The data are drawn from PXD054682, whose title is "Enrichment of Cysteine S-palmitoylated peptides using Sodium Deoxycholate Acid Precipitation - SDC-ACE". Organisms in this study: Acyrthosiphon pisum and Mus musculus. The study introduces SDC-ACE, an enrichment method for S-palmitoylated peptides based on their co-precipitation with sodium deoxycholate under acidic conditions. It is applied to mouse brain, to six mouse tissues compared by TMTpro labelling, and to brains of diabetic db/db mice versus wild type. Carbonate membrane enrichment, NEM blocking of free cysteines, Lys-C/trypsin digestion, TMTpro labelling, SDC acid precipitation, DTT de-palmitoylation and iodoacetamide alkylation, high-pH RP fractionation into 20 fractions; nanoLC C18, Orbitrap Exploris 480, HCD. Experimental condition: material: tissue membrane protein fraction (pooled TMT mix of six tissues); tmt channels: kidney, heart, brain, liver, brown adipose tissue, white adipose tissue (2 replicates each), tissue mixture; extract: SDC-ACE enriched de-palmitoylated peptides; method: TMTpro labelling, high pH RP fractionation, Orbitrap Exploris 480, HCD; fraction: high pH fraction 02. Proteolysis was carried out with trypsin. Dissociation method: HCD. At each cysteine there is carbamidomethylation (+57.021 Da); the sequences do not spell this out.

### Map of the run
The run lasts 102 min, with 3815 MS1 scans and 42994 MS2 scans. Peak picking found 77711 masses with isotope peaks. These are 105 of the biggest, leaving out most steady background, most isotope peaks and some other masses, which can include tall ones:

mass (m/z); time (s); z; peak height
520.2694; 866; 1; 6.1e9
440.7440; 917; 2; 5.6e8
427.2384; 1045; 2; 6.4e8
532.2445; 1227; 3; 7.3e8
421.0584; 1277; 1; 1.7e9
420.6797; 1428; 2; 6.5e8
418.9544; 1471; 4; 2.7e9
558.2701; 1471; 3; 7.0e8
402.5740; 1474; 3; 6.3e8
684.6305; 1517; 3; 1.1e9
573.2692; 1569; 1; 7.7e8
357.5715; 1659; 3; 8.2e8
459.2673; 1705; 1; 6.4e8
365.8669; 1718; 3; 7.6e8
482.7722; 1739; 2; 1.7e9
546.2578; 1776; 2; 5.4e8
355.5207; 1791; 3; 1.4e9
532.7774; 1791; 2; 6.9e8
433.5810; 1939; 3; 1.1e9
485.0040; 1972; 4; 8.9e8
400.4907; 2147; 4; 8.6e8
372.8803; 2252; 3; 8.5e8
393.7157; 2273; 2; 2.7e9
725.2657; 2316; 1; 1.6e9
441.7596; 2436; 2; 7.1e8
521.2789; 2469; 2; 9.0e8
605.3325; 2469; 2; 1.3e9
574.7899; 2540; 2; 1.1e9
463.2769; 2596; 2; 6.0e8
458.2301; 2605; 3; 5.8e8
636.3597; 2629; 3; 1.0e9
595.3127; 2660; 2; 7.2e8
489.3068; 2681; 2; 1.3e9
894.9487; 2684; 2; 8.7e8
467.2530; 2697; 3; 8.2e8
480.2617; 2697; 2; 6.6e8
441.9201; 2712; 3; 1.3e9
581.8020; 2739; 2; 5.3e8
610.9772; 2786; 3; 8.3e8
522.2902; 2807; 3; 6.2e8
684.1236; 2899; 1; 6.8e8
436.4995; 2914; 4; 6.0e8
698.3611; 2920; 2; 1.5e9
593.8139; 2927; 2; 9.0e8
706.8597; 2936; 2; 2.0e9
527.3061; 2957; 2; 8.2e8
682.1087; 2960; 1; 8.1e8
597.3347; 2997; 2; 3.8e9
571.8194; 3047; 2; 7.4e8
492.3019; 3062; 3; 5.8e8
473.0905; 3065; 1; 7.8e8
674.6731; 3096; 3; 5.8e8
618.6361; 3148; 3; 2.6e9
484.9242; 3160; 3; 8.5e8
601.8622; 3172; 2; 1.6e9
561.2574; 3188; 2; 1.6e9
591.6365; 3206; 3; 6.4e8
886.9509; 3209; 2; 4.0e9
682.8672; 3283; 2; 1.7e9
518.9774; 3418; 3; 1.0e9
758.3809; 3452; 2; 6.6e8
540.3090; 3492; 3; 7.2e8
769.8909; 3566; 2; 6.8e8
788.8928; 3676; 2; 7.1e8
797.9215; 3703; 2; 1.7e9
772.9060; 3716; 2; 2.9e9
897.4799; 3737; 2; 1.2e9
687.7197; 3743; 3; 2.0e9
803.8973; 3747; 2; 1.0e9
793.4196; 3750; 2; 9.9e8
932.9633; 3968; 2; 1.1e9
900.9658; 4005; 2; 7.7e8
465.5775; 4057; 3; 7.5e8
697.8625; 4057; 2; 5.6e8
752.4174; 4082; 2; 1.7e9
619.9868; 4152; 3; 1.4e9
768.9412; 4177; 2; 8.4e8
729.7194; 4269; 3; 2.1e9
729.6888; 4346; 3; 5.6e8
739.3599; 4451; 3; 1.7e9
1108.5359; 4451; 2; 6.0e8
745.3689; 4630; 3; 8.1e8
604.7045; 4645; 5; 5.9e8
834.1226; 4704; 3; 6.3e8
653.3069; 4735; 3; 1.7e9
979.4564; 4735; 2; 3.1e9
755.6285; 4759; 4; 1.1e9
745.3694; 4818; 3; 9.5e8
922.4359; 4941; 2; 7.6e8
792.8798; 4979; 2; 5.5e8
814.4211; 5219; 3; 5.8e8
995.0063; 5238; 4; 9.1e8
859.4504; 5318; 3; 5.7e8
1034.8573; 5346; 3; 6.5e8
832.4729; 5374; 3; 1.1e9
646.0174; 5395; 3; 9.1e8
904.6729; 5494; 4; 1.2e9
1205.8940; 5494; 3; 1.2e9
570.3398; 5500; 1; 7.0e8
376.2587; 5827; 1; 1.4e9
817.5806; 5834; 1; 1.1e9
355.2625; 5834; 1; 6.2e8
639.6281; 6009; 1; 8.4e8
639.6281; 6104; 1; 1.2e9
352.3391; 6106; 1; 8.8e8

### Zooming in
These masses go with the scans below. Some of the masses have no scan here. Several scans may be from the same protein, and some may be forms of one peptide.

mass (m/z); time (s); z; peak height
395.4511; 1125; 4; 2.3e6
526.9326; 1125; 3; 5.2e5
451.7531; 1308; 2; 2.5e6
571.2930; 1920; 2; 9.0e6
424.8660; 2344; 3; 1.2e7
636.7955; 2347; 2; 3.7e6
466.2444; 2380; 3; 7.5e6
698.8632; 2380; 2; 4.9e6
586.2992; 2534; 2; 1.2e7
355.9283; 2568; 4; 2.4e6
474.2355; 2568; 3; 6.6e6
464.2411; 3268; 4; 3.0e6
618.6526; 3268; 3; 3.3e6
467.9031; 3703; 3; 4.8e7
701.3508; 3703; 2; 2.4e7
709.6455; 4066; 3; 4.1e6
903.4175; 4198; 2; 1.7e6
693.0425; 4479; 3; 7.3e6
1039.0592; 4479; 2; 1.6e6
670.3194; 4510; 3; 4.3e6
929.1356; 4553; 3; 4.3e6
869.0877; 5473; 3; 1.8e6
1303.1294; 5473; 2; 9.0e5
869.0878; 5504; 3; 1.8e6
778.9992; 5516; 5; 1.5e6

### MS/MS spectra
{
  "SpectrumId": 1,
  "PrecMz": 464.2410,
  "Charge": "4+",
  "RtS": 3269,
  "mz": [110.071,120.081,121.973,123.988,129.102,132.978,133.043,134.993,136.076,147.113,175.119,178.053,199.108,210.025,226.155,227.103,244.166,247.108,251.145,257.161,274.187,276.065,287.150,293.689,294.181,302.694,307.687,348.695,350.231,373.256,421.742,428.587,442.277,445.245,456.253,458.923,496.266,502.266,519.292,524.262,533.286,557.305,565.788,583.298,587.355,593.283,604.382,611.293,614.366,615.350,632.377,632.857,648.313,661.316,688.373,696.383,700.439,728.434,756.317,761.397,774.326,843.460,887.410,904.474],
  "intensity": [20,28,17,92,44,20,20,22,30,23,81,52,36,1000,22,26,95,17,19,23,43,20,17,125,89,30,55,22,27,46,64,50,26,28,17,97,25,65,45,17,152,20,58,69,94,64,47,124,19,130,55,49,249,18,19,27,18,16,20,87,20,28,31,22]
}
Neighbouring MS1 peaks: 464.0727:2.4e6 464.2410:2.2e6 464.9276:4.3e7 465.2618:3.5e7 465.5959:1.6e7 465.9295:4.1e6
Fragment matches: 147.113 [y1 +K], 244.166 [y2 +P], 904.474 [y7], 565.788 [y9^2 +PE], 524.262 [b4], 611.293 [b5 +S], 129.102 [y1-18], 226.155 [y2-18], 287.150 [b2-17], 593.283 [b5-18], 496.266 [a4], 583.298 [a5], 120.081 [F immonium], 133.043 [C(cam) immonium], 136.076 [Y immonium]
Possible sequences:
1) FRGYSIPECQKMLPK - 90%

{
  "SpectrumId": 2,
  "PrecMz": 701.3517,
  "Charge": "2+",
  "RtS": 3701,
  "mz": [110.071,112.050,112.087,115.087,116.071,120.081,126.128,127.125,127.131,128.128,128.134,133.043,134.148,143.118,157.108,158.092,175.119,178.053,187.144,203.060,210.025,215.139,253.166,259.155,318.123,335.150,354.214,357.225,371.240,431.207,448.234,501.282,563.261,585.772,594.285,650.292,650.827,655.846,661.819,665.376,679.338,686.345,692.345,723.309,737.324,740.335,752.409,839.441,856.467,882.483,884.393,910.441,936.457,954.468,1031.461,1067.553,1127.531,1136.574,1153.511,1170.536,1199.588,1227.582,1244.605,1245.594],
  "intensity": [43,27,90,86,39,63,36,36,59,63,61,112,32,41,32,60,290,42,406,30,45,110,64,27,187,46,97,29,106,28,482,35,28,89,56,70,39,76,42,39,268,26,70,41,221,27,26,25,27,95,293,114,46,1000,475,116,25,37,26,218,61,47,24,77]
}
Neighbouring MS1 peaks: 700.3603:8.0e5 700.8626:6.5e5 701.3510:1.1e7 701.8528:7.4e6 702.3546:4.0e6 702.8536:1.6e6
Fragment matches: 175.119 [y1 +R], 335.150 [y2 +C], 448.234 [y3 +I], 563.261 [y4 +D], 650.292 [y5 +S], 737.324 [y6 +S], 884.393 [y7 +F], 1031.461 [y8 +F], 594.285 [y9^2 +R], 650.827 [y10^2 +L], 215.139 [b2 +TL], 371.240 [b3 +R], 665.376 [b5 +FF], 752.409 [b6 +S], 839.441 [b7 +S], 954.468 [b8 +D], 1067.553 [b9 +I], 1227.582 [b10 +C], 157.108 [y1-18], 158.092 [y1-17], 318.123 [y2-17], 431.207 [y3-17], 1170.536 [y9-17], 585.772 [y9-17^2], 354.214 [b3-17], 501.282 [b4-17], 936.457 [b8-18], 187.144 [a2], 1199.588 [a10], 692.345 [prec-18^2], 112.087 [R-17 immonium], 120.081 [F immonium], 133.043 [C(cam) immonium]
Possible sequences:
1) TLRFFSSDICR - 99%

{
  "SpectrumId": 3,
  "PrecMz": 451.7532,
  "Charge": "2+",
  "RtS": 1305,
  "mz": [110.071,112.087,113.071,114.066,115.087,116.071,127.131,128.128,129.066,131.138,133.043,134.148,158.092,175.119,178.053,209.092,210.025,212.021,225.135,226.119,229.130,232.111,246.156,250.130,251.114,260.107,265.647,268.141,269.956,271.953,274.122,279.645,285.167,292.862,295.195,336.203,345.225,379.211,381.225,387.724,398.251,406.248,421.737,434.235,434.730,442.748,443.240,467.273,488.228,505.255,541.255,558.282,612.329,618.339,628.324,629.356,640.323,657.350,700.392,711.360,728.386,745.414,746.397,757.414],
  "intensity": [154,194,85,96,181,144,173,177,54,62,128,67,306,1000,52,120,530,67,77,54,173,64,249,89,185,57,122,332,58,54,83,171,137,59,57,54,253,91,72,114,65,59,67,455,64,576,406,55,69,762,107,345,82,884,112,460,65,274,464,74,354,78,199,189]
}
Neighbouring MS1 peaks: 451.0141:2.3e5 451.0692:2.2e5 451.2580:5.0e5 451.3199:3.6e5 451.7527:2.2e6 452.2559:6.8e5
Fragment matches: 175.119 [y1 +R], 246.156 [y2 +A], 345.225 [y3 +V], 505.255 [y4 +C], 618.339 [y5 +I], 387.724 [y6^2 +R], 285.167 [b2 +QR], 398.251 [b3 +I], 558.282 [b4 +C], 279.645 [b4^2], 657.350 [b5 +V], 728.386 [b6 +A], 158.092 [y1-17], 229.130 [y2-17], 488.228 [y4-17], 757.414 [y6-17], 379.211 [y6-17^2], 268.141 [b2-17], 381.225 [b3-17], 541.255 [b4-17], 640.323 [b5-17], 711.360 [b6-17], 629.356 [a5], 700.392 [a6], 442.748 [prec-18^2], 443.240 [prec-17^2], 232.111 [CV-28 internal], 260.107 [CV internal], 274.122 [IC internal], 112.087 [R-17 immonium], 133.043 [C(cam) immonium]
Possible sequences:
1) QRICVAR - 99%

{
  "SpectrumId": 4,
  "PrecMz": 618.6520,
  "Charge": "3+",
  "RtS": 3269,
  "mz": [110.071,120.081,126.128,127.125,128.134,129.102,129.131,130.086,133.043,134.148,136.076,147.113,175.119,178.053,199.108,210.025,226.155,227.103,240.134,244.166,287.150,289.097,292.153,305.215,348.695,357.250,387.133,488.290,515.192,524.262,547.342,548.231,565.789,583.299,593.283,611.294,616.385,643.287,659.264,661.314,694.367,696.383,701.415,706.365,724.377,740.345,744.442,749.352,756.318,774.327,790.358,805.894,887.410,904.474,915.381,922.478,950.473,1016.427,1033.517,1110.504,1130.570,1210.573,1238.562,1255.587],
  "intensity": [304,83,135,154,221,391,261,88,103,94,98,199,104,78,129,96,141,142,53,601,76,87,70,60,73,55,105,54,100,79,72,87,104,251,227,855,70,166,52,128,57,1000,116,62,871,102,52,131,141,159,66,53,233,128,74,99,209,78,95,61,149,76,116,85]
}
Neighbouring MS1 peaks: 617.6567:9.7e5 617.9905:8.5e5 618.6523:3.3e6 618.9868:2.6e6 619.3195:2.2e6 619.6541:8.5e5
The same neutral mass as scan 1, at another charge and at about the same time. Recurring here: scan 1's b4, b5, y1, y2, y7 and y9^2.
Fragment matches: 147.113 [y1 +K], 244.166 [y2 +P], 357.250 [y3 +L], 488.290 [y4 +M], 616.385 [y5 +K], 744.442 [y6 +Q], 904.474 [y7 +C], 1033.517 [y8 +E], 1130.570 [y9 +P], 565.789 [y9^2], 524.262 [b4], 611.294 [b5 +S], 724.377 [b6 +I], 950.473 [b8 +PE], 1110.504 [b9 +C], 1238.562 [b10 +Q], 749.352 [b12^2 +KM], 805.894 [b13^2 +L], 129.102 [y1-18], 130.086 [y1-17], 226.155 [y2-18], 287.150 [b2-17], 593.283 [b5-18], 706.365 [b6-18], 740.345 [b12-18^2], 583.299 [a5], 696.383 [a6], 922.478 [a8], 1210.573 [a10], 199.108 [PE-28 internal], 227.103 [PE internal], 289.097 [CQ internal], 387.133 [PEC internal], 515.192 [PECQ internal], 548.231 [CQKM internal], 643.287 [PECQK internal], 774.327 [PECQKM internal], 120.081 [F immonium], 133.043 [C(cam) immonium], 136.076 [Y immonium]
Possible sequences:
1) FRGYSIPECQKMLPK - 99%

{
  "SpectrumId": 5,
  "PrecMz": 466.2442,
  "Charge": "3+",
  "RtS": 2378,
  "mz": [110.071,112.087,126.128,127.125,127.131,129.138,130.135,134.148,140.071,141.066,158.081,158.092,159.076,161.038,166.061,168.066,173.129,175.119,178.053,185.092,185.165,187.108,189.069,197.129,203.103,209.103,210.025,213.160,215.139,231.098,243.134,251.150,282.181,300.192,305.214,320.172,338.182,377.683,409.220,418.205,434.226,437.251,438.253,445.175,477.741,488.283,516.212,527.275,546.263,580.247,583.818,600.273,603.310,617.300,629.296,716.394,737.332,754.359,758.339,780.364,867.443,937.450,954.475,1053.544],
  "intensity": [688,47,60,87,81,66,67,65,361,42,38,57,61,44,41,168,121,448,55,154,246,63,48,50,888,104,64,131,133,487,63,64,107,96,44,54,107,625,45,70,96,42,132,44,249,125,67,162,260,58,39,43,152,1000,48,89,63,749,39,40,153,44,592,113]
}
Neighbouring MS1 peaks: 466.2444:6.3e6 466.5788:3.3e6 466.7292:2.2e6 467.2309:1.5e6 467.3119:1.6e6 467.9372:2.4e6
Fragment matches: 175.119 [y1 +R], 418.205 [y3 +QD], 546.263 [y4 +Q], 617.300 [y5 +A], 754.359 [y6 +H], 377.683 [y6^2], 867.443 [y7 +L], 434.226 [y7^2], 954.475 [y8 +S], 477.741 [y8^2], 1053.544 [y9 +V], 527.275 [y9^2], 583.818 [y10^2 +I], 231.098 [b2 +TE], 158.092 [y1-17], 600.273 [y5-17], 737.332 [y6-17], 937.450 [y8-17], 203.103 [a2], 185.165 [IV-28 internal], 187.108 [VS internal], 209.103 [HA internal], 213.160 [IV internal], 215.139 [EI-28 internal], 243.134 [EI internal], 251.150 [LH internal], 282.181 [IVS-18 internal], 300.192 [IVS internal], 320.172 [SLH-18 internal], 338.182 [SLH internal], 409.220 [SLHA internal], 437.251 [VSLH internal], 110.071 [H immonium], 112.087 [R-17 immonium]
Possible sequences:
1) TEIVSLHAQQDR - 99%

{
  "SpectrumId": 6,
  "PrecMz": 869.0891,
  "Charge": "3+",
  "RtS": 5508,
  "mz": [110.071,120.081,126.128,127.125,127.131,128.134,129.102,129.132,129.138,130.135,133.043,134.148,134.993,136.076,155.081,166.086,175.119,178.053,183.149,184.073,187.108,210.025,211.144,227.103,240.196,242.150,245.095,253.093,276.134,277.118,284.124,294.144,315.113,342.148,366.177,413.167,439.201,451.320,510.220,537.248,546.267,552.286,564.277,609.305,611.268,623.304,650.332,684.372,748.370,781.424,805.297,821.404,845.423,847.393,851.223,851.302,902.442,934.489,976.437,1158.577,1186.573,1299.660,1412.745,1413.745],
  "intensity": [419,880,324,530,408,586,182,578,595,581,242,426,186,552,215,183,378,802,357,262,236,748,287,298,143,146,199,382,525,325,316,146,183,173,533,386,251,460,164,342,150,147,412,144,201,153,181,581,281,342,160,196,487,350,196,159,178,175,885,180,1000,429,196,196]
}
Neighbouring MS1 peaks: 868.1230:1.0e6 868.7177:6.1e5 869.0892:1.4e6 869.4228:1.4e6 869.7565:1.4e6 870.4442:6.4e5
Fragment matches: 166.086 [y1 +F], 294.144 [y2 +Q], 748.370 [y6], 845.423 [y7 +P], 902.442 [y8 +G], 253.093 [b2 +DH], 366.177 [b3 +L], 564.277 [b5 +PT], 847.393 [b8 +PGE], 976.437 [b9 +E], 537.248 [b10^2 +P], 1186.573 [b11 +L], 1299.660 [b12 +I], 650.332 [b12^2], 1412.745 [b13 +L], 276.134 [y2-18], 277.118 [y2-17], 684.372 [y6-64], 781.424 [y7-64], 546.267 [b5-18], 1158.577 [a11], 284.124 [PGE internal], 315.113 [CGP internal], 342.148 [PPM(+15.99) internal], 413.167 [PGEE internal], 439.201 [PPPM(+15.99) internal], 510.220 [PGEEP internal], 552.286 [PPPM(+15.99)I internal], 611.268 [PTPGEE internal], 623.304 [PGEEPL internal], 110.071 [H immonium], 120.081 [F immonium], 133.043 [C(cam) immonium], 1413.745 [b13+i]
Possible sequences:
1) DHLPTPGEEPLILMCGPPPM(+15.99)IQF - 70%
2) DHLPTPGEEPLILMCGPP(+15.99)PMIQF - 10%
3) DHLPTPGEEPLILMCGPPP(+15.99)MIQF - 10%
Same sequence; the site is what is uncertain.

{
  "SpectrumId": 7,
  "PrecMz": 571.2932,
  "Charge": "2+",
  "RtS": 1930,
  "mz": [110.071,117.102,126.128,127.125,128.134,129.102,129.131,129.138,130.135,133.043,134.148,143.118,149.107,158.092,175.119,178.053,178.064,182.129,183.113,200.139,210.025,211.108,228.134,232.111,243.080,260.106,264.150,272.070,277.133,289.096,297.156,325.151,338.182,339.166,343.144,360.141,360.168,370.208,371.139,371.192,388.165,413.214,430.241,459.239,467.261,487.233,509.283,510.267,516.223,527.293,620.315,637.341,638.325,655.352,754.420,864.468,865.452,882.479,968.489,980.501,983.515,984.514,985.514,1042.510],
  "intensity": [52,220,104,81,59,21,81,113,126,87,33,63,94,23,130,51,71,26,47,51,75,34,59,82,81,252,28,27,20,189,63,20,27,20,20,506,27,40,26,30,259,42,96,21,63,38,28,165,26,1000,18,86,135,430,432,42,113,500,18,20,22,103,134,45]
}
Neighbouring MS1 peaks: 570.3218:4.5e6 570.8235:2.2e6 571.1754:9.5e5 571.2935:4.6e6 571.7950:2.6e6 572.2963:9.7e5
Fragment matches: 175.119 [y1 +R], 430.241 [y4 +PSA], 527.293 [y5 +P], 264.150 [y5^2], 655.352 [y6 +Q], 754.420 [y7 +V], 882.479 [y8 +Q], 1042.510 [y9 +C], 260.106 [b2 +VC], 388.165 [b3 +Q], 487.233 [b4 +V], 158.092 [y1-17], 413.214 [y4-17], 509.283 [y5-18], 510.267 [y5-17], 637.341 [y6-18], 638.325 [y6-17], 864.468 [y8-18], 865.452 [y8-17], 371.139 [b3-17], 232.111 [a2], 360.168 [a3], 459.239 [a4], 200.139 [QV-28 internal], 228.134 [QV internal], 289.096 [CQ internal], 516.223 [CQVQ internal], 133.043 [C(cam) immonium]
Possible sequences:
1) VCQVQPPSAR - 99%

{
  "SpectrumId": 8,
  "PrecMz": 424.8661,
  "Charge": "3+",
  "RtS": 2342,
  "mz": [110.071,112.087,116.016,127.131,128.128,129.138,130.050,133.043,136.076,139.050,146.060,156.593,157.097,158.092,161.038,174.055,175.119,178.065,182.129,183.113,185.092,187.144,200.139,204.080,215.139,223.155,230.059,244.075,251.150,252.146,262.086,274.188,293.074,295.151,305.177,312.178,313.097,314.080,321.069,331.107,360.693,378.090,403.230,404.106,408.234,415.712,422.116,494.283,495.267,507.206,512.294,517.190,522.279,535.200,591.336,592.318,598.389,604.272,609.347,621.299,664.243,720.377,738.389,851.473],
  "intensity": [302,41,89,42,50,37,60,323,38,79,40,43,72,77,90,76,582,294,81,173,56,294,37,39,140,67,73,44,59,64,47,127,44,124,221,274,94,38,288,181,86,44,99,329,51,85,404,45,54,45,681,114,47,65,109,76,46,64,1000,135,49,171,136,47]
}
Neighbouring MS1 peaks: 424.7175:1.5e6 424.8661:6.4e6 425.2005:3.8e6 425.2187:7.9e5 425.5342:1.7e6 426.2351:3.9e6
Fragment matches: 175.119 [y1 +R], 312.178 [y2 +H], 156.593 [y2^2], 512.294 [y4 +SL], 609.347 [y5 +P], 305.177 [y5^2], 738.389 [y6 +E], 851.473 [y7 +L], 321.069 [b2 +CC], 422.116 [b3 +T], 535.200 [b4 +L], 664.243 [b5 +E], 158.092 [y1-17], 295.151 [y2-17], 408.234 [y3-17], 494.283 [y4-18], 495.267 [y4-17], 591.336 [y5-18], 592.318 [y5-17], 720.377 [y6-18], 360.693 [y6-18^2], 404.106 [b3-18], 517.190 [b4-18], 133.043 [a1], 293.074 [a2], 507.206 [a4], 157.097 [PS-28 internal], 185.092 [PS internal], 187.144 [TL-28 internal], 215.139 [TL internal], 223.155 [LH-28 internal], 244.075 [CT-18 internal], 251.150 [LH internal], 262.086 [CT internal], 110.071 [H immonium], 112.087 [R-17 immonium]
Possible sequences:
1) CCTLEPSLHR - 99%

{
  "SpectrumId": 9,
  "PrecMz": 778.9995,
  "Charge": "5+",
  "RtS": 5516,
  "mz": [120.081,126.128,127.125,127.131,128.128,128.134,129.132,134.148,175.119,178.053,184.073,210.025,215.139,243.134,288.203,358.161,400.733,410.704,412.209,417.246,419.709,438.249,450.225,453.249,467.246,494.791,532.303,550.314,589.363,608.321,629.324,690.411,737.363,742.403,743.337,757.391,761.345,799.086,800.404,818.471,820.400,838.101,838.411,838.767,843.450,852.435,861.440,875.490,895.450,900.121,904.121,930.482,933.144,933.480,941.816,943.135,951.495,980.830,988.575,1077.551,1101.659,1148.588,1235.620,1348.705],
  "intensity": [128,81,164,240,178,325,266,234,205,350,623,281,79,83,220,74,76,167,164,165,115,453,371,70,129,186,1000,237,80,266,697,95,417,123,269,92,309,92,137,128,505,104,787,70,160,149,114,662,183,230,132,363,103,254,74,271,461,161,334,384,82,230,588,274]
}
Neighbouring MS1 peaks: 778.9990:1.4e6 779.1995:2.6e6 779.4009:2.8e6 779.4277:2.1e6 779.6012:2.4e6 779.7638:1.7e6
Fragment matches: 175.119 [y1 +R], 629.324 [y5], 742.403 [y6 +I], 843.450 [y7 +T], 930.482 [y8 +S], 1077.551 [y9 +F], 1148.588 [y10 +A], 1235.620 [y11 +S], 1348.705 [y12 +I], 120.081 [F immonium]
Possible sequences:
1) FSPLTANLM(+15.99)NLLAEN(+0.98)GRLGNTQGIISAFSTIMSVHR - 45%
2) FSPLTANLM(+15.99)N(+0.98)LLAENGRLGNTQGIISAFSTIMSVHR - 15%
3) FSPLTAN(+0.98)LM(+15.99)NLLAENGRLGNTQGIISAFSTIMSVHR - 15%
4) FSPLTANLM(+15.99)NLLAENGRLGN(+0.98)TQGIISAFSTIMSVHR - 10%

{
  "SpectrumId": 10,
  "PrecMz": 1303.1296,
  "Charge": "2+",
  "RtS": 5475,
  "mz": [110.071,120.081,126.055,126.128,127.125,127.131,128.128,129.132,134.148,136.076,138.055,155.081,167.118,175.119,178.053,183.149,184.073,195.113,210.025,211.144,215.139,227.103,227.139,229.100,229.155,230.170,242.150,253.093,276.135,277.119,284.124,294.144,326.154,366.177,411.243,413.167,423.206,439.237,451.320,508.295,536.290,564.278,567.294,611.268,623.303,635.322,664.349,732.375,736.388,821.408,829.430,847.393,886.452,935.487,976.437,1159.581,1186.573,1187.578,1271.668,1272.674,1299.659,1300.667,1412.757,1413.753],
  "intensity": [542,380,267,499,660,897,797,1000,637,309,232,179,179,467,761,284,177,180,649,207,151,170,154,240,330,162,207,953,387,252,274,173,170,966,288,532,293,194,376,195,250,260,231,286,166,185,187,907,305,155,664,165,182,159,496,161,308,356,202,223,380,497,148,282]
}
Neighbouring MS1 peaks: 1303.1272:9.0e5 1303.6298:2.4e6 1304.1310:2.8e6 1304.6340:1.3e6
Fragment matches: 294.144 [y2 +QF], 635.322 [y5 +PMI], 732.375 [y6 +P], 829.430 [y7 +P], 886.452 [y8 +G], 253.093 [b2 +DH], 366.177 [b3 +L], 564.278 [b5 +PT], 847.393 [b8 +PGE], 976.437 [b9 +E], 1186.573 [b11 +PL], 1299.659 [b12 +I], 276.135 [y2-18], 277.119 [y2-17], 1271.668 [a12], 284.124 [PGE internal], 326.154 [PPM internal], 413.167 [PGEE internal], 423.206 [PPPM internal], 439.237 [PPMI internal], 536.290 [PPPMI internal], 567.294 [PPMIQ internal], 611.268 [PTPGEE internal], 623.303 [PGEEPL internal], 664.349 [PPPMIQ internal], 110.071 [H immonium], 120.081 [F immonium], 1187.578 [b11+i], 1272.674 [a12+i], 1300.667 [b12+i]
Possible sequences:
1) DHLPTPGEEPLILM(+15.99)CGPPPMIQF - 99%

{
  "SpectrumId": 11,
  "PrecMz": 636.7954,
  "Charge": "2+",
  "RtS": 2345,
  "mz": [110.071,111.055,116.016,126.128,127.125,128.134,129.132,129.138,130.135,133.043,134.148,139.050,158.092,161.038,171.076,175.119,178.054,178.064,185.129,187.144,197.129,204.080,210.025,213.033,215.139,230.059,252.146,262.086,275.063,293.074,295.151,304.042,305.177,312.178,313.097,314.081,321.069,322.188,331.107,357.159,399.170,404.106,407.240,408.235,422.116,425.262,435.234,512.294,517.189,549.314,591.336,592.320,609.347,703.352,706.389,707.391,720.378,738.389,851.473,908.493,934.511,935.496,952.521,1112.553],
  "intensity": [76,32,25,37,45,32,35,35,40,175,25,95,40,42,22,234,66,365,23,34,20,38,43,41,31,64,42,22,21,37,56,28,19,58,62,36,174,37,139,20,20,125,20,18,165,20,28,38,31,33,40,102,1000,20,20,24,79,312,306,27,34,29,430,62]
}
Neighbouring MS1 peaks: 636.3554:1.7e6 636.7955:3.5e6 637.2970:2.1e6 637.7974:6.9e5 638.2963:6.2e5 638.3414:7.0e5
The same neutral mass as scan 8, in a different charge state and at about the same time. Recurring here: that scan's b3, y1, y2, y4, y5, y5^2, y6 and y7.
Fragment matches: 175.119 [y1 +R], 312.178 [y2 +H], 425.262 [y3 +L], 512.294 [y4 +S], 609.347 [y5 +P], 305.177 [y5^2], 738.389 [y6 +E], 851.473 [y7 +L], 952.521 [y8 +T], 1112.553 [y9 +C], 321.069 [b2 +CC], 422.116 [b3 +T], 158.092 [y1-17], 295.151 [y2-17], 408.235 [y3-17], 591.336 [y5-18], 592.320 [y5-17], 720.378 [y6-18], 934.511 [y8-18], 935.496 [y8-17], 404.106 [b3-18], 517.189 [b4-18], 133.043 [a1], 293.074 [a2], 187.144 [TL-28 internal], 197.129 [TL-18 internal], 215.139 [TL internal], 262.086 [CT internal], 435.234 [PSLH internal], 110.071 [H immonium]
Possible sequences:
1) CCTLEPSLHR - 99%

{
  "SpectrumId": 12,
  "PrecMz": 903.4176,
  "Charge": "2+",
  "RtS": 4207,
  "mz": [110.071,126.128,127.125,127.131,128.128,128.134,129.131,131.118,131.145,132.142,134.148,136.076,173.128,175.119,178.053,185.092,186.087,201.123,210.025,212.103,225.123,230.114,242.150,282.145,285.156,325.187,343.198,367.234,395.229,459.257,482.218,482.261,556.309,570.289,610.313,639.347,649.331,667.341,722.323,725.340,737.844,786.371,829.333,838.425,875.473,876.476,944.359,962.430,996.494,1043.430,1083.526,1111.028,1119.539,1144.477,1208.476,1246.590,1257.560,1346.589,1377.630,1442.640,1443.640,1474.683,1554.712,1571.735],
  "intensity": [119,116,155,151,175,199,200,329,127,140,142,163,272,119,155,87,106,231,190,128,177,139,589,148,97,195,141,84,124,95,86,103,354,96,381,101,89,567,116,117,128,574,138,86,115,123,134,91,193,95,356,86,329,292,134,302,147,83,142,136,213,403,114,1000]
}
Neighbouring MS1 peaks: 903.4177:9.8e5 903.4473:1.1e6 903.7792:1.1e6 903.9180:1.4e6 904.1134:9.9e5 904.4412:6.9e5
Fragment matches: nothing assigned
Possible sequences: none found

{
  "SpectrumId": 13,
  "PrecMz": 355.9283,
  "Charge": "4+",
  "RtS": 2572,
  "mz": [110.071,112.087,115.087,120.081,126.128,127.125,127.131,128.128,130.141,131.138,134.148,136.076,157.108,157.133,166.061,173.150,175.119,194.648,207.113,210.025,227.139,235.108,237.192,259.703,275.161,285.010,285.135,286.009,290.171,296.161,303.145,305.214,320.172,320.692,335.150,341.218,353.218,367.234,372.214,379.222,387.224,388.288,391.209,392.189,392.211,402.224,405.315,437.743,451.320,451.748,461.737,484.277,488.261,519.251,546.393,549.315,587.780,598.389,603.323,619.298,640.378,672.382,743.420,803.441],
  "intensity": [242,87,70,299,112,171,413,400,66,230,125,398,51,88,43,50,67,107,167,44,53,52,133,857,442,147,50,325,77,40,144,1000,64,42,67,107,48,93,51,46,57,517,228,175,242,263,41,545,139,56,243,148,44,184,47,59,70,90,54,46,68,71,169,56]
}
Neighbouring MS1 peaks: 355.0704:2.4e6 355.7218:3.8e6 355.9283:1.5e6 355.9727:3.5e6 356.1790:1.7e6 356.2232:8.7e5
Fragment matches: 175.119 [y1 +R], 335.150 [y2 +C], 619.298 [y5 +NGL], 461.737 [y7^2 +FR], 519.251 [y8^2 +D], 587.780 [y9^2 +H], 392.189 [y9^3], 157.108 [y1-18], 110.071 [H immonium], 112.087 [R-17 immonium], 120.081 [F immonium]
Possible sequences:
1) VFHDFRNGLCR - 90%

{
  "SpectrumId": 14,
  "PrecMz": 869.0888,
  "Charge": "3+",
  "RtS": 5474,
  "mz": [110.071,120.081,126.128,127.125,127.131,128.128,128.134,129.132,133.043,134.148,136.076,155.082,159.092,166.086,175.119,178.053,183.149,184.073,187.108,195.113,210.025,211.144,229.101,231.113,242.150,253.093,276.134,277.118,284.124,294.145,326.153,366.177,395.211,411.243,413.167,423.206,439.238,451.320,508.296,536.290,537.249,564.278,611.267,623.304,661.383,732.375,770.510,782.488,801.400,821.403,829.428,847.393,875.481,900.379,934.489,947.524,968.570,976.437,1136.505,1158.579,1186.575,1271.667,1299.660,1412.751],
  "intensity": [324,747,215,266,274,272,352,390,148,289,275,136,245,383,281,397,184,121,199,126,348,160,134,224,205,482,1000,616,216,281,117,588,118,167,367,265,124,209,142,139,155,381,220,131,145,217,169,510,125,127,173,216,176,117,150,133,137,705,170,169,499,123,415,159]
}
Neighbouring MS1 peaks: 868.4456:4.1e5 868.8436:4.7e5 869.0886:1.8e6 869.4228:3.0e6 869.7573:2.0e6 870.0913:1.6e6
Same neutral mass as scan 10, in a different charge state and at about the same time. Recurring here: that scan's b5, b8, b9, b11, b12, y2, y6 and y7.
Fragment matches: 166.086 [y1 +F], 294.145 [y2 +Q], 732.375 [y6], 829.428 [y7 +P], 253.093 [b2 +DH], 366.177 [b3 +L], 564.278 [b5 +PT], 847.393 [b8 +PGE], 976.437 [b9 +E], 537.249 [b10^2 +P], 1186.575 [b11 +L], 1299.660 [b12 +I], 1412.751 [b13 +L], 276.134 [y2-18], 277.118 [y2-17], 1158.579 [a11], 1271.667 [a12], 284.124 [PGE internal], 326.153 [PPM internal], 413.167 [PGEE internal], 423.206 [PPPM internal], 439.238 [PPMI internal], 536.290 [PPPMI internal], 611.267 [PTPGEE internal], 623.304 [PGEEPL internal], 110.071 [H immonium], 120.081 [F immonium], 133.043 [C(cam) immonium]
Possible sequences:
1) DHLPTPGEEPLILM(+15.99)CGPPPMIQF - 95%

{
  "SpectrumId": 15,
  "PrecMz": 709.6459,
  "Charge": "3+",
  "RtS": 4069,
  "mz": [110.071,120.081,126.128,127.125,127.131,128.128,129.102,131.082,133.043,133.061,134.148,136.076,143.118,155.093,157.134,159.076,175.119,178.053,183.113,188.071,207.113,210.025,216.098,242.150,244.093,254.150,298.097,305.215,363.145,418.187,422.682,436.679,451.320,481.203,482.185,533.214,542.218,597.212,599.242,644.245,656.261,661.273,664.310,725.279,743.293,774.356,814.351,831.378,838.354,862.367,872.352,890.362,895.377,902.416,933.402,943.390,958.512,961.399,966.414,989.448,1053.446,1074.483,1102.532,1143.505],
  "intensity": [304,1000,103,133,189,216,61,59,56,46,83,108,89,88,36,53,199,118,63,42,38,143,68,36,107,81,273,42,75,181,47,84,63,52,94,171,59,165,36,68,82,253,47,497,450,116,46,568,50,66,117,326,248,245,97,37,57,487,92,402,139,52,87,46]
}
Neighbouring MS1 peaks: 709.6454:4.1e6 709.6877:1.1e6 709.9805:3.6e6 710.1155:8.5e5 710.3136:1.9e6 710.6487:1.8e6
Fragment matches: 175.119 [y1 +R], 482.185 [y3 +CM(+15.99)], 597.212 [y4 +D], 838.354 [y6 +LQ], 895.377 [y7 +G], 966.414 [y8 +A], 1053.446 [y9 +S], 298.097 [b2 +HC], 542.218 [b4 +PF], 599.242 [b5 +G], 656.261 [b6 +G], 743.293 [b7 +S], 890.362 [b8 +F], 961.399 [b9 +A], 481.203 [b9^2], 1074.483 [b10 +L], 418.187 [y3-64], 533.214 [y4-64], 661.273 [y5-64], 774.356 [y6-64], 831.378 [y7-64], 902.416 [y8-64], 989.448 [y9-64], 1102.532 [y10-64], 872.352 [b8-18], 436.679 [b8-18^2], 943.390 [b9-18], 1143.505 [b11-18], 862.367 [a8], 933.402 [a9], 131.082 [SA-28 internal], 159.076 [SA internal], 216.098 [SAG internal], 242.150 [LQ internal], 244.093 [QD internal], 110.071 [H immonium], 120.081 [F immonium], 133.043 [C(cam) immonium]
Possible sequences:
1) HCPFGGSFALSAGLQDCM(+15.99)R - 99%

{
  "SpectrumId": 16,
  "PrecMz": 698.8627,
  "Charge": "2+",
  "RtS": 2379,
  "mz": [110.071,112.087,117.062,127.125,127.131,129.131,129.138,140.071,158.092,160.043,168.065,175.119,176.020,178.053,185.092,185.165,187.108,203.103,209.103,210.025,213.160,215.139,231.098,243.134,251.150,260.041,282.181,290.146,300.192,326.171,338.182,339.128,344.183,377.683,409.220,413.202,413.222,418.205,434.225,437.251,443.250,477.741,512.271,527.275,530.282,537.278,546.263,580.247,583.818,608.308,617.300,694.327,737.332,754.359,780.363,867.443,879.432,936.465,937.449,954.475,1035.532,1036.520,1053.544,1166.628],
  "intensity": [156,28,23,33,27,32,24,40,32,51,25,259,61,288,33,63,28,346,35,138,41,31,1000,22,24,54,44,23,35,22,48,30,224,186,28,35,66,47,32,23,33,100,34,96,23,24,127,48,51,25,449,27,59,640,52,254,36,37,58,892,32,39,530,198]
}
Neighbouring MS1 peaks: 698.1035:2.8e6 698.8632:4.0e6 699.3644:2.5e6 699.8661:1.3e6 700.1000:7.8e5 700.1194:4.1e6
Same neutral mass as scan 5, in a different charge state and at about the same time. Recurring here: that scan's y6^2, y7, y7^2, y8, y8^2, y9, y9^2 and y10^2.
Fragment matches: 175.119 [y1 +R], 290.146 [y2 +D], 418.205 [y3 +Q], 546.263 [y4 +Q], 617.300 [y5 +A], 754.359 [y6 +H], 377.683 [y6^2], 867.443 [y7 +L], 434.225 [y7^2], 954.475 [y8 +S], 477.741 [y8^2], 1053.544 [y9 +V], 527.275 [y9^2], 1166.628 [y10 +I], 583.818 [y10^2], 231.098 [b2 +TE], 344.183 [b3 +I], 443.250 [b4 +V], 530.282 [b5 +S], 158.092 [y1-17], 737.332 [y6-17], 936.465 [y8-18], 937.449 [y8-17], 1035.532 [y9-18], 1036.520 [y9-17], 326.171 [b3-18], 512.271 [b5-18], 203.103 [a2], 185.165 [IV-28 internal], 187.108 [VS internal], 209.103 [HA internal], 213.160 [IV internal], 215.139 [EI-28 internal], 243.134 [EI internal], 251.150 [LH internal], 282.181 [IVS-18 internal], 300.192 [IVS internal], 338.182 [SLH internal], 409.220 [SLHA internal], 437.251 [VSLH internal], 110.071 [H immonium], 112.087 [R-17 immonium]
Possible sequences:
1) TEIVSLHAQQDR - 99%

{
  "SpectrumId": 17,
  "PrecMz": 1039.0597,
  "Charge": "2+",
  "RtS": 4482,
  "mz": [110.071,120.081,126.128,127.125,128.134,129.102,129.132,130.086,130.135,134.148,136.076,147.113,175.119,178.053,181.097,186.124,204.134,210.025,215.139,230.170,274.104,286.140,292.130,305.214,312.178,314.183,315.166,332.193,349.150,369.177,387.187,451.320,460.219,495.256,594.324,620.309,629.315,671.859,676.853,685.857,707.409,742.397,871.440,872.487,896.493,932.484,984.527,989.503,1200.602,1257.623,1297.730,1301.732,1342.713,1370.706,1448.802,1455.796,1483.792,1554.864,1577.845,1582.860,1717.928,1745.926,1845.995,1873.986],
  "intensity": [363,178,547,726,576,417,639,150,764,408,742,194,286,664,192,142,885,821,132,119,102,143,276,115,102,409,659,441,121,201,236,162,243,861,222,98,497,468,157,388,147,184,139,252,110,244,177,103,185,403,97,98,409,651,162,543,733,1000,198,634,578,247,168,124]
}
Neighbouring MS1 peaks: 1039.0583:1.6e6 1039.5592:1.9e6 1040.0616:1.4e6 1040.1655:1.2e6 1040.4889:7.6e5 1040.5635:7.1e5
Fragment matches: 147.113 [y1 +K], 204.134 [y2 +G], 332.193 [y3 +Q], 495.256 [y4 +Y], 594.324 [y5 +V], 707.409 [y6 +L], 1301.732 [y12], 1448.802 [y13 +F], 1577.845 [y14 +E], 896.493 [y16^2 +TI], 286.140 [b3 +IGD], 387.187 [b4 +T], 629.315 [b6 +IE], 932.484 [b8 +FR], 989.503 [b9 +G], 1200.602 [b11 +PN], 1257.623 [b12 +G], 1370.706 [b13 +L], 685.857 [b13^2], 1483.792 [b14 +L], 742.397 [b14^2], 1582.860 [b15 +V], 1745.926 [b16 +Y], 1873.986 [b17 +Q], 129.102 [y1-18], 130.086 [y1-17], 186.124 [y2-18], 314.183 [y3-18], 315.166 [y3-17], 369.177 [b4-18], 620.309 [b12-18^2], 676.853 [b13-18^2], 1342.713 [a13], 1455.796 [a14], 1554.864 [a15], 1717.928 [a16], 1845.995 [a17], 215.139 [TI internal], 274.104 [GDT internal], 292.130 [YQ internal], 349.150 [YQG internal], 120.081 [F immonium], 136.076 [Y immonium]
Possible sequences:
1) IGDTIEFRGPNGLLVYQGK - 99%

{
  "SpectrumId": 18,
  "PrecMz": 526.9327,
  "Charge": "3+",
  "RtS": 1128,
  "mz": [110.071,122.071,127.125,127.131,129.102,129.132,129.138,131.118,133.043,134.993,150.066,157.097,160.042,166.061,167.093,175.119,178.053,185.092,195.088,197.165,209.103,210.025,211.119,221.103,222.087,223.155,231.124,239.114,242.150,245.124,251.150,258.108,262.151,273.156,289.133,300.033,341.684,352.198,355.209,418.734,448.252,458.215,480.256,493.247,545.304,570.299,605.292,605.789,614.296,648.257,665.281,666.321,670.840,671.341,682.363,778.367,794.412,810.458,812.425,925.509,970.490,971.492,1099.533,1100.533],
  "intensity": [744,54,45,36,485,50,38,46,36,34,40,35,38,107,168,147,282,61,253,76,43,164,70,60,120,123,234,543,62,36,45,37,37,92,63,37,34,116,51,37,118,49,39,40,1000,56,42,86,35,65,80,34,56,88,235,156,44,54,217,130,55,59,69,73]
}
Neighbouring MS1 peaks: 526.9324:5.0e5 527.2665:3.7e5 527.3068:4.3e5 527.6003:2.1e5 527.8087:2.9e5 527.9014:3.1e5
Fragment matches: 175.119 [y1 +R], 262.151 [y2 +S], 448.252 [y4 +SV], 545.304 [y5 +P], 273.156 [y5^2], 682.363 [y6 +H], 341.684 [y6^2], 810.458 [y7 +K], 970.490 [y8 +C], 1099.533 [y9 +E], 614.296 [y10^2 +Q], 670.840 [y11^2 +I], 493.247 [y12^3 +H], 239.114 [b2 +TH], 352.198 [b3 +I], 480.256 [b4 +Q], 245.124 [y2-17], 605.292 [y10-18^2], 605.789 [y10-17^2], 221.103 [b2-18], 211.119 [a2], 157.097 [PS-28 internal], 185.092 [PS internal], 223.155 [HI-28 internal], 242.150 [IQ internal], 251.150 [HI internal], 258.108 [QE internal], 289.133 [CK internal], 110.071 [H immonium], 133.043 [C(cam) immonium], 671.341 [y11^2+i], 971.492 [y8+i], 1100.533 [y9+i]
Possible sequences:
1) THIQECKHPSVSR - 99%

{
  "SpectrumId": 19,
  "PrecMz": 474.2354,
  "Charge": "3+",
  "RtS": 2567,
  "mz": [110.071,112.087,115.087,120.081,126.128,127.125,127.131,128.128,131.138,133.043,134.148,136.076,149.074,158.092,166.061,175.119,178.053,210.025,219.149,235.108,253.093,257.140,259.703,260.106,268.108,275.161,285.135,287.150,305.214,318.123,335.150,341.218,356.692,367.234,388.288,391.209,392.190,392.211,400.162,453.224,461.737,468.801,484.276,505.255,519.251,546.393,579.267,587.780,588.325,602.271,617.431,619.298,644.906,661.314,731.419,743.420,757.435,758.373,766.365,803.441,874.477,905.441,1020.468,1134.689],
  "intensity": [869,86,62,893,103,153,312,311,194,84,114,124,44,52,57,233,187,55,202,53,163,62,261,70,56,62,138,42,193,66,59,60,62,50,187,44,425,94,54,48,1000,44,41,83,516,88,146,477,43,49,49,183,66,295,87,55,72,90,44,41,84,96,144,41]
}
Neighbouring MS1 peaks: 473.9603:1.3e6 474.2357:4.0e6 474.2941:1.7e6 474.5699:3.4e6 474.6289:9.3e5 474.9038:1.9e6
The same neutral mass as scan 13, at another charge and at about the same time. Shared peaks include scan 13's y1, y2, y5, y7^2, y8^2, y9^2 and y9^3.
Fragment matches: 175.119 [y1 +R], 335.150 [y2 +C], 505.255 [y4 +GL], 619.298 [y5 +N], 461.737 [y7^2 +FR], 519.251 [y8^2 +D], 587.780 [y9^2 +H], 392.190 [y9^3], 661.314 [y10^2 +F], 158.092 [y1-17], 318.123 [y2-17], 602.271 [y5-17], 758.373 [y6-17], 905.441 [y7-17], 453.224 [y7-17^2], 1020.468 [y8-17], 579.267 [y9-17^2], 219.149 [a2], 253.093 [HD internal], 257.140 [FH-28 internal], 285.135 [FH internal], 400.162 [FHD internal], 110.071 [H immonium], 112.087 [R-17 immonium], 120.081 [F immonium], 133.043 [C(cam) immonium]
Possible sequences:
1) VFHDFRNGLCR - 99%

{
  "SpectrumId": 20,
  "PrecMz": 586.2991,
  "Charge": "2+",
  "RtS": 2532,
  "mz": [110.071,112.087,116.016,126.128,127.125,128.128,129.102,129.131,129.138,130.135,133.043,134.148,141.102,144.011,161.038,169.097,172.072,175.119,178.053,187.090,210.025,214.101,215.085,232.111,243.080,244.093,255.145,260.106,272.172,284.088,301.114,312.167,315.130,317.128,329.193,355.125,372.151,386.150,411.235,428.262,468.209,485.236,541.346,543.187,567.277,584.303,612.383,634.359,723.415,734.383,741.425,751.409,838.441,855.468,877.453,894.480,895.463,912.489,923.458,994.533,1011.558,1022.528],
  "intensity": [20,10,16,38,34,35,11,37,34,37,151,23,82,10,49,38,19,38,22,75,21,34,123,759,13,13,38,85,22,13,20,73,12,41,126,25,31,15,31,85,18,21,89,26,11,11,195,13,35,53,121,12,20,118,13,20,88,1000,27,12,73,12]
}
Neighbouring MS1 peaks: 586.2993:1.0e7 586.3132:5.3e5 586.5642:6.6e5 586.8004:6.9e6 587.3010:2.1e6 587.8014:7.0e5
Fragment matches: 175.119 [y1 +R], 272.172 [y2 +P], 329.193 [y3 +G], 428.262 [y4 +V], 541.346 [y5 +L], 612.383 [y6 +A], 741.425 [y7 +E], 855.468 [y8 +N], 912.489 [y9 +G], 1011.558 [y10 +V], 260.106 [b2 +CV], 317.128 [b3 +G], 255.145 [y2-17], 312.167 [y3-17], 411.235 [y4-17], 723.415 [y7-18], 838.441 [y8-17], 894.480 [y9-18], 895.463 [y9-17], 994.533 [y10-17], 543.187 [b5-17], 133.043 [a1], 232.111 [a2], 172.072 [GN internal], 244.093 [NE internal], 301.114 [GNE internal], 315.130 [NEA internal], 372.151 [GNEA internal], 112.087 [R-17 immonium]
Possible sequences:
1) CVGNEALVGPR - 99%

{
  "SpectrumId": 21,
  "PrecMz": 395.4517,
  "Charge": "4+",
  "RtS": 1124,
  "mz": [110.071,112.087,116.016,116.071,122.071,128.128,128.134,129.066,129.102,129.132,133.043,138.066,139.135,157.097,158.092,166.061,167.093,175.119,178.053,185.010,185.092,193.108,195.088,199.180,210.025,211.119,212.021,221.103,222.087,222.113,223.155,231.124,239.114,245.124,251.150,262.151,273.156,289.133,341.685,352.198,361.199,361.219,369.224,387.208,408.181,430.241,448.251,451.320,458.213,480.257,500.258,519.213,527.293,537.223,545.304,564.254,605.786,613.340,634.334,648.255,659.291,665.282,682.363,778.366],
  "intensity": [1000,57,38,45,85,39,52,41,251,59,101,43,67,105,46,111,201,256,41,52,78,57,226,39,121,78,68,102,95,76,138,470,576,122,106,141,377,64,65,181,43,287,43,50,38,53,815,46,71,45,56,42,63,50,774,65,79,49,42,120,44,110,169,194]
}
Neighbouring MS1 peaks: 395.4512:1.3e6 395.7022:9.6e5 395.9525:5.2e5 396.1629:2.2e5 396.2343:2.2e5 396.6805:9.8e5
Same neutral mass as scan 18, in a different charge state and at about the same time. Recurring here: that scan's b4, y1, y2, y4, y5, y5^2, y6 and y6^2.
Fragment matches: 175.119 [y1 +R], 262.151 [y2 +S], 361.219 [y3 +V], 448.251 [y4 +S], 545.304 [y5 +P], 273.156 [y5^2], 682.363 [y6 +H], 341.685 [y6^2], 239.114 [b2 +TH], 352.198 [b3 +I], 480.257 [b4 +Q], 158.092 [y1-17], 245.124 [y2-17], 430.241 [y4-18], 527.293 [y5-18], 605.786 [y10-17^2], 221.103 [b2-18], 211.119 [a2], 157.097 [PS-28 internal], 185.092 [PS internal], 223.155 [HI-28 internal], 251.150 [HI internal], 289.133 [CK internal], 110.071 [H immonium], 112.087 [R-17 immonium], 133.043 [C(cam) immonium]
Possible sequences:
1) THIQECKHPSVSR - 99%

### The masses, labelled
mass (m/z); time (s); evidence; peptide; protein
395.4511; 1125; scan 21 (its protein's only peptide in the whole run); THIQECKHPSVSR; Mcoln1 (rests on one peptide)
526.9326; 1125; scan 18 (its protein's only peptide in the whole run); THIQECKHPSVSR; Mcoln1 (rests on one peptide)
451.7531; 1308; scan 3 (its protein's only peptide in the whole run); QRICVAR; Abcc9 (rests on one peptide)
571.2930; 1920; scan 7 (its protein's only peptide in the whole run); VCQVQPPSAR; Pex1 (rests on one peptide)
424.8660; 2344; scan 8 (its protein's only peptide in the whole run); CCTLEPSLHR; Ddo (rests on one peptide)
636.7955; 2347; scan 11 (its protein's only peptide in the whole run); CCTLEPSLHR; Ddo (rests on one peptide)
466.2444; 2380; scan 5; TEIVSLHAQQDR; Mcur1
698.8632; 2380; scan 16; TEIVSLHAQQDR; Mcur1
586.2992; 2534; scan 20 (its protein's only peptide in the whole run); CVGNEALVGPR; Hsd17b12 (rests on one peptide)
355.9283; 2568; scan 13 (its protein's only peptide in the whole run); VFHDFRNGLCR; Ddx6 (rests on one peptide)
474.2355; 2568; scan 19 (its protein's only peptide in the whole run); VFHDFRNGLCR; Ddx6 (rests on one peptide)
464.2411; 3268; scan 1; FRGYSIPECQKMLPK; Cs
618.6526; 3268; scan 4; FRGYSIPECQKMLPK; Cs
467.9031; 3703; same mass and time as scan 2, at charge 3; TLRFFSSDICR; Cd36
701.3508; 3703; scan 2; TLRFFSSDICR; Cd36
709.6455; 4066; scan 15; HCPFGGSFALSAGLQDCM(+15.99)R; Naprt
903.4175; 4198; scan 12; unassigned; -
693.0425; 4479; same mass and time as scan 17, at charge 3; IGDTIEFRGPNGLLVYQGK; Cyb5r3
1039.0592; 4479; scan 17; IGDTIEFRGPNGLLVYQGK; Cyb5r3
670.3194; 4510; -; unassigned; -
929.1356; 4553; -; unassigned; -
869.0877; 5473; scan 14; DHLPTPGEEPLILM(+15.99)CGPPPMIQF; Cyb5r3
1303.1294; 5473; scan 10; DHLPTPGEEPLILM(+15.99)CGPPPMIQF; Cyb5r3
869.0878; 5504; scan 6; DHLPTPGEEPLILMCGPPPM(+15.99)IQF (site uncertain); Cyb5r3
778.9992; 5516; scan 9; FSPLTANLM(+15.99)NLLAEN(+0.98)GRLGNTQGIISAFSTIMSVHR (uncertain); Atp5po

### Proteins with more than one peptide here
- Scans 6, 10, 14 and 17: 2 peptides of NADH-cytochrome b5 reductase 3 (Cyb5r3, Q9DCN2). These scans cover residues 136-154 and 260-282 of its 301 residues.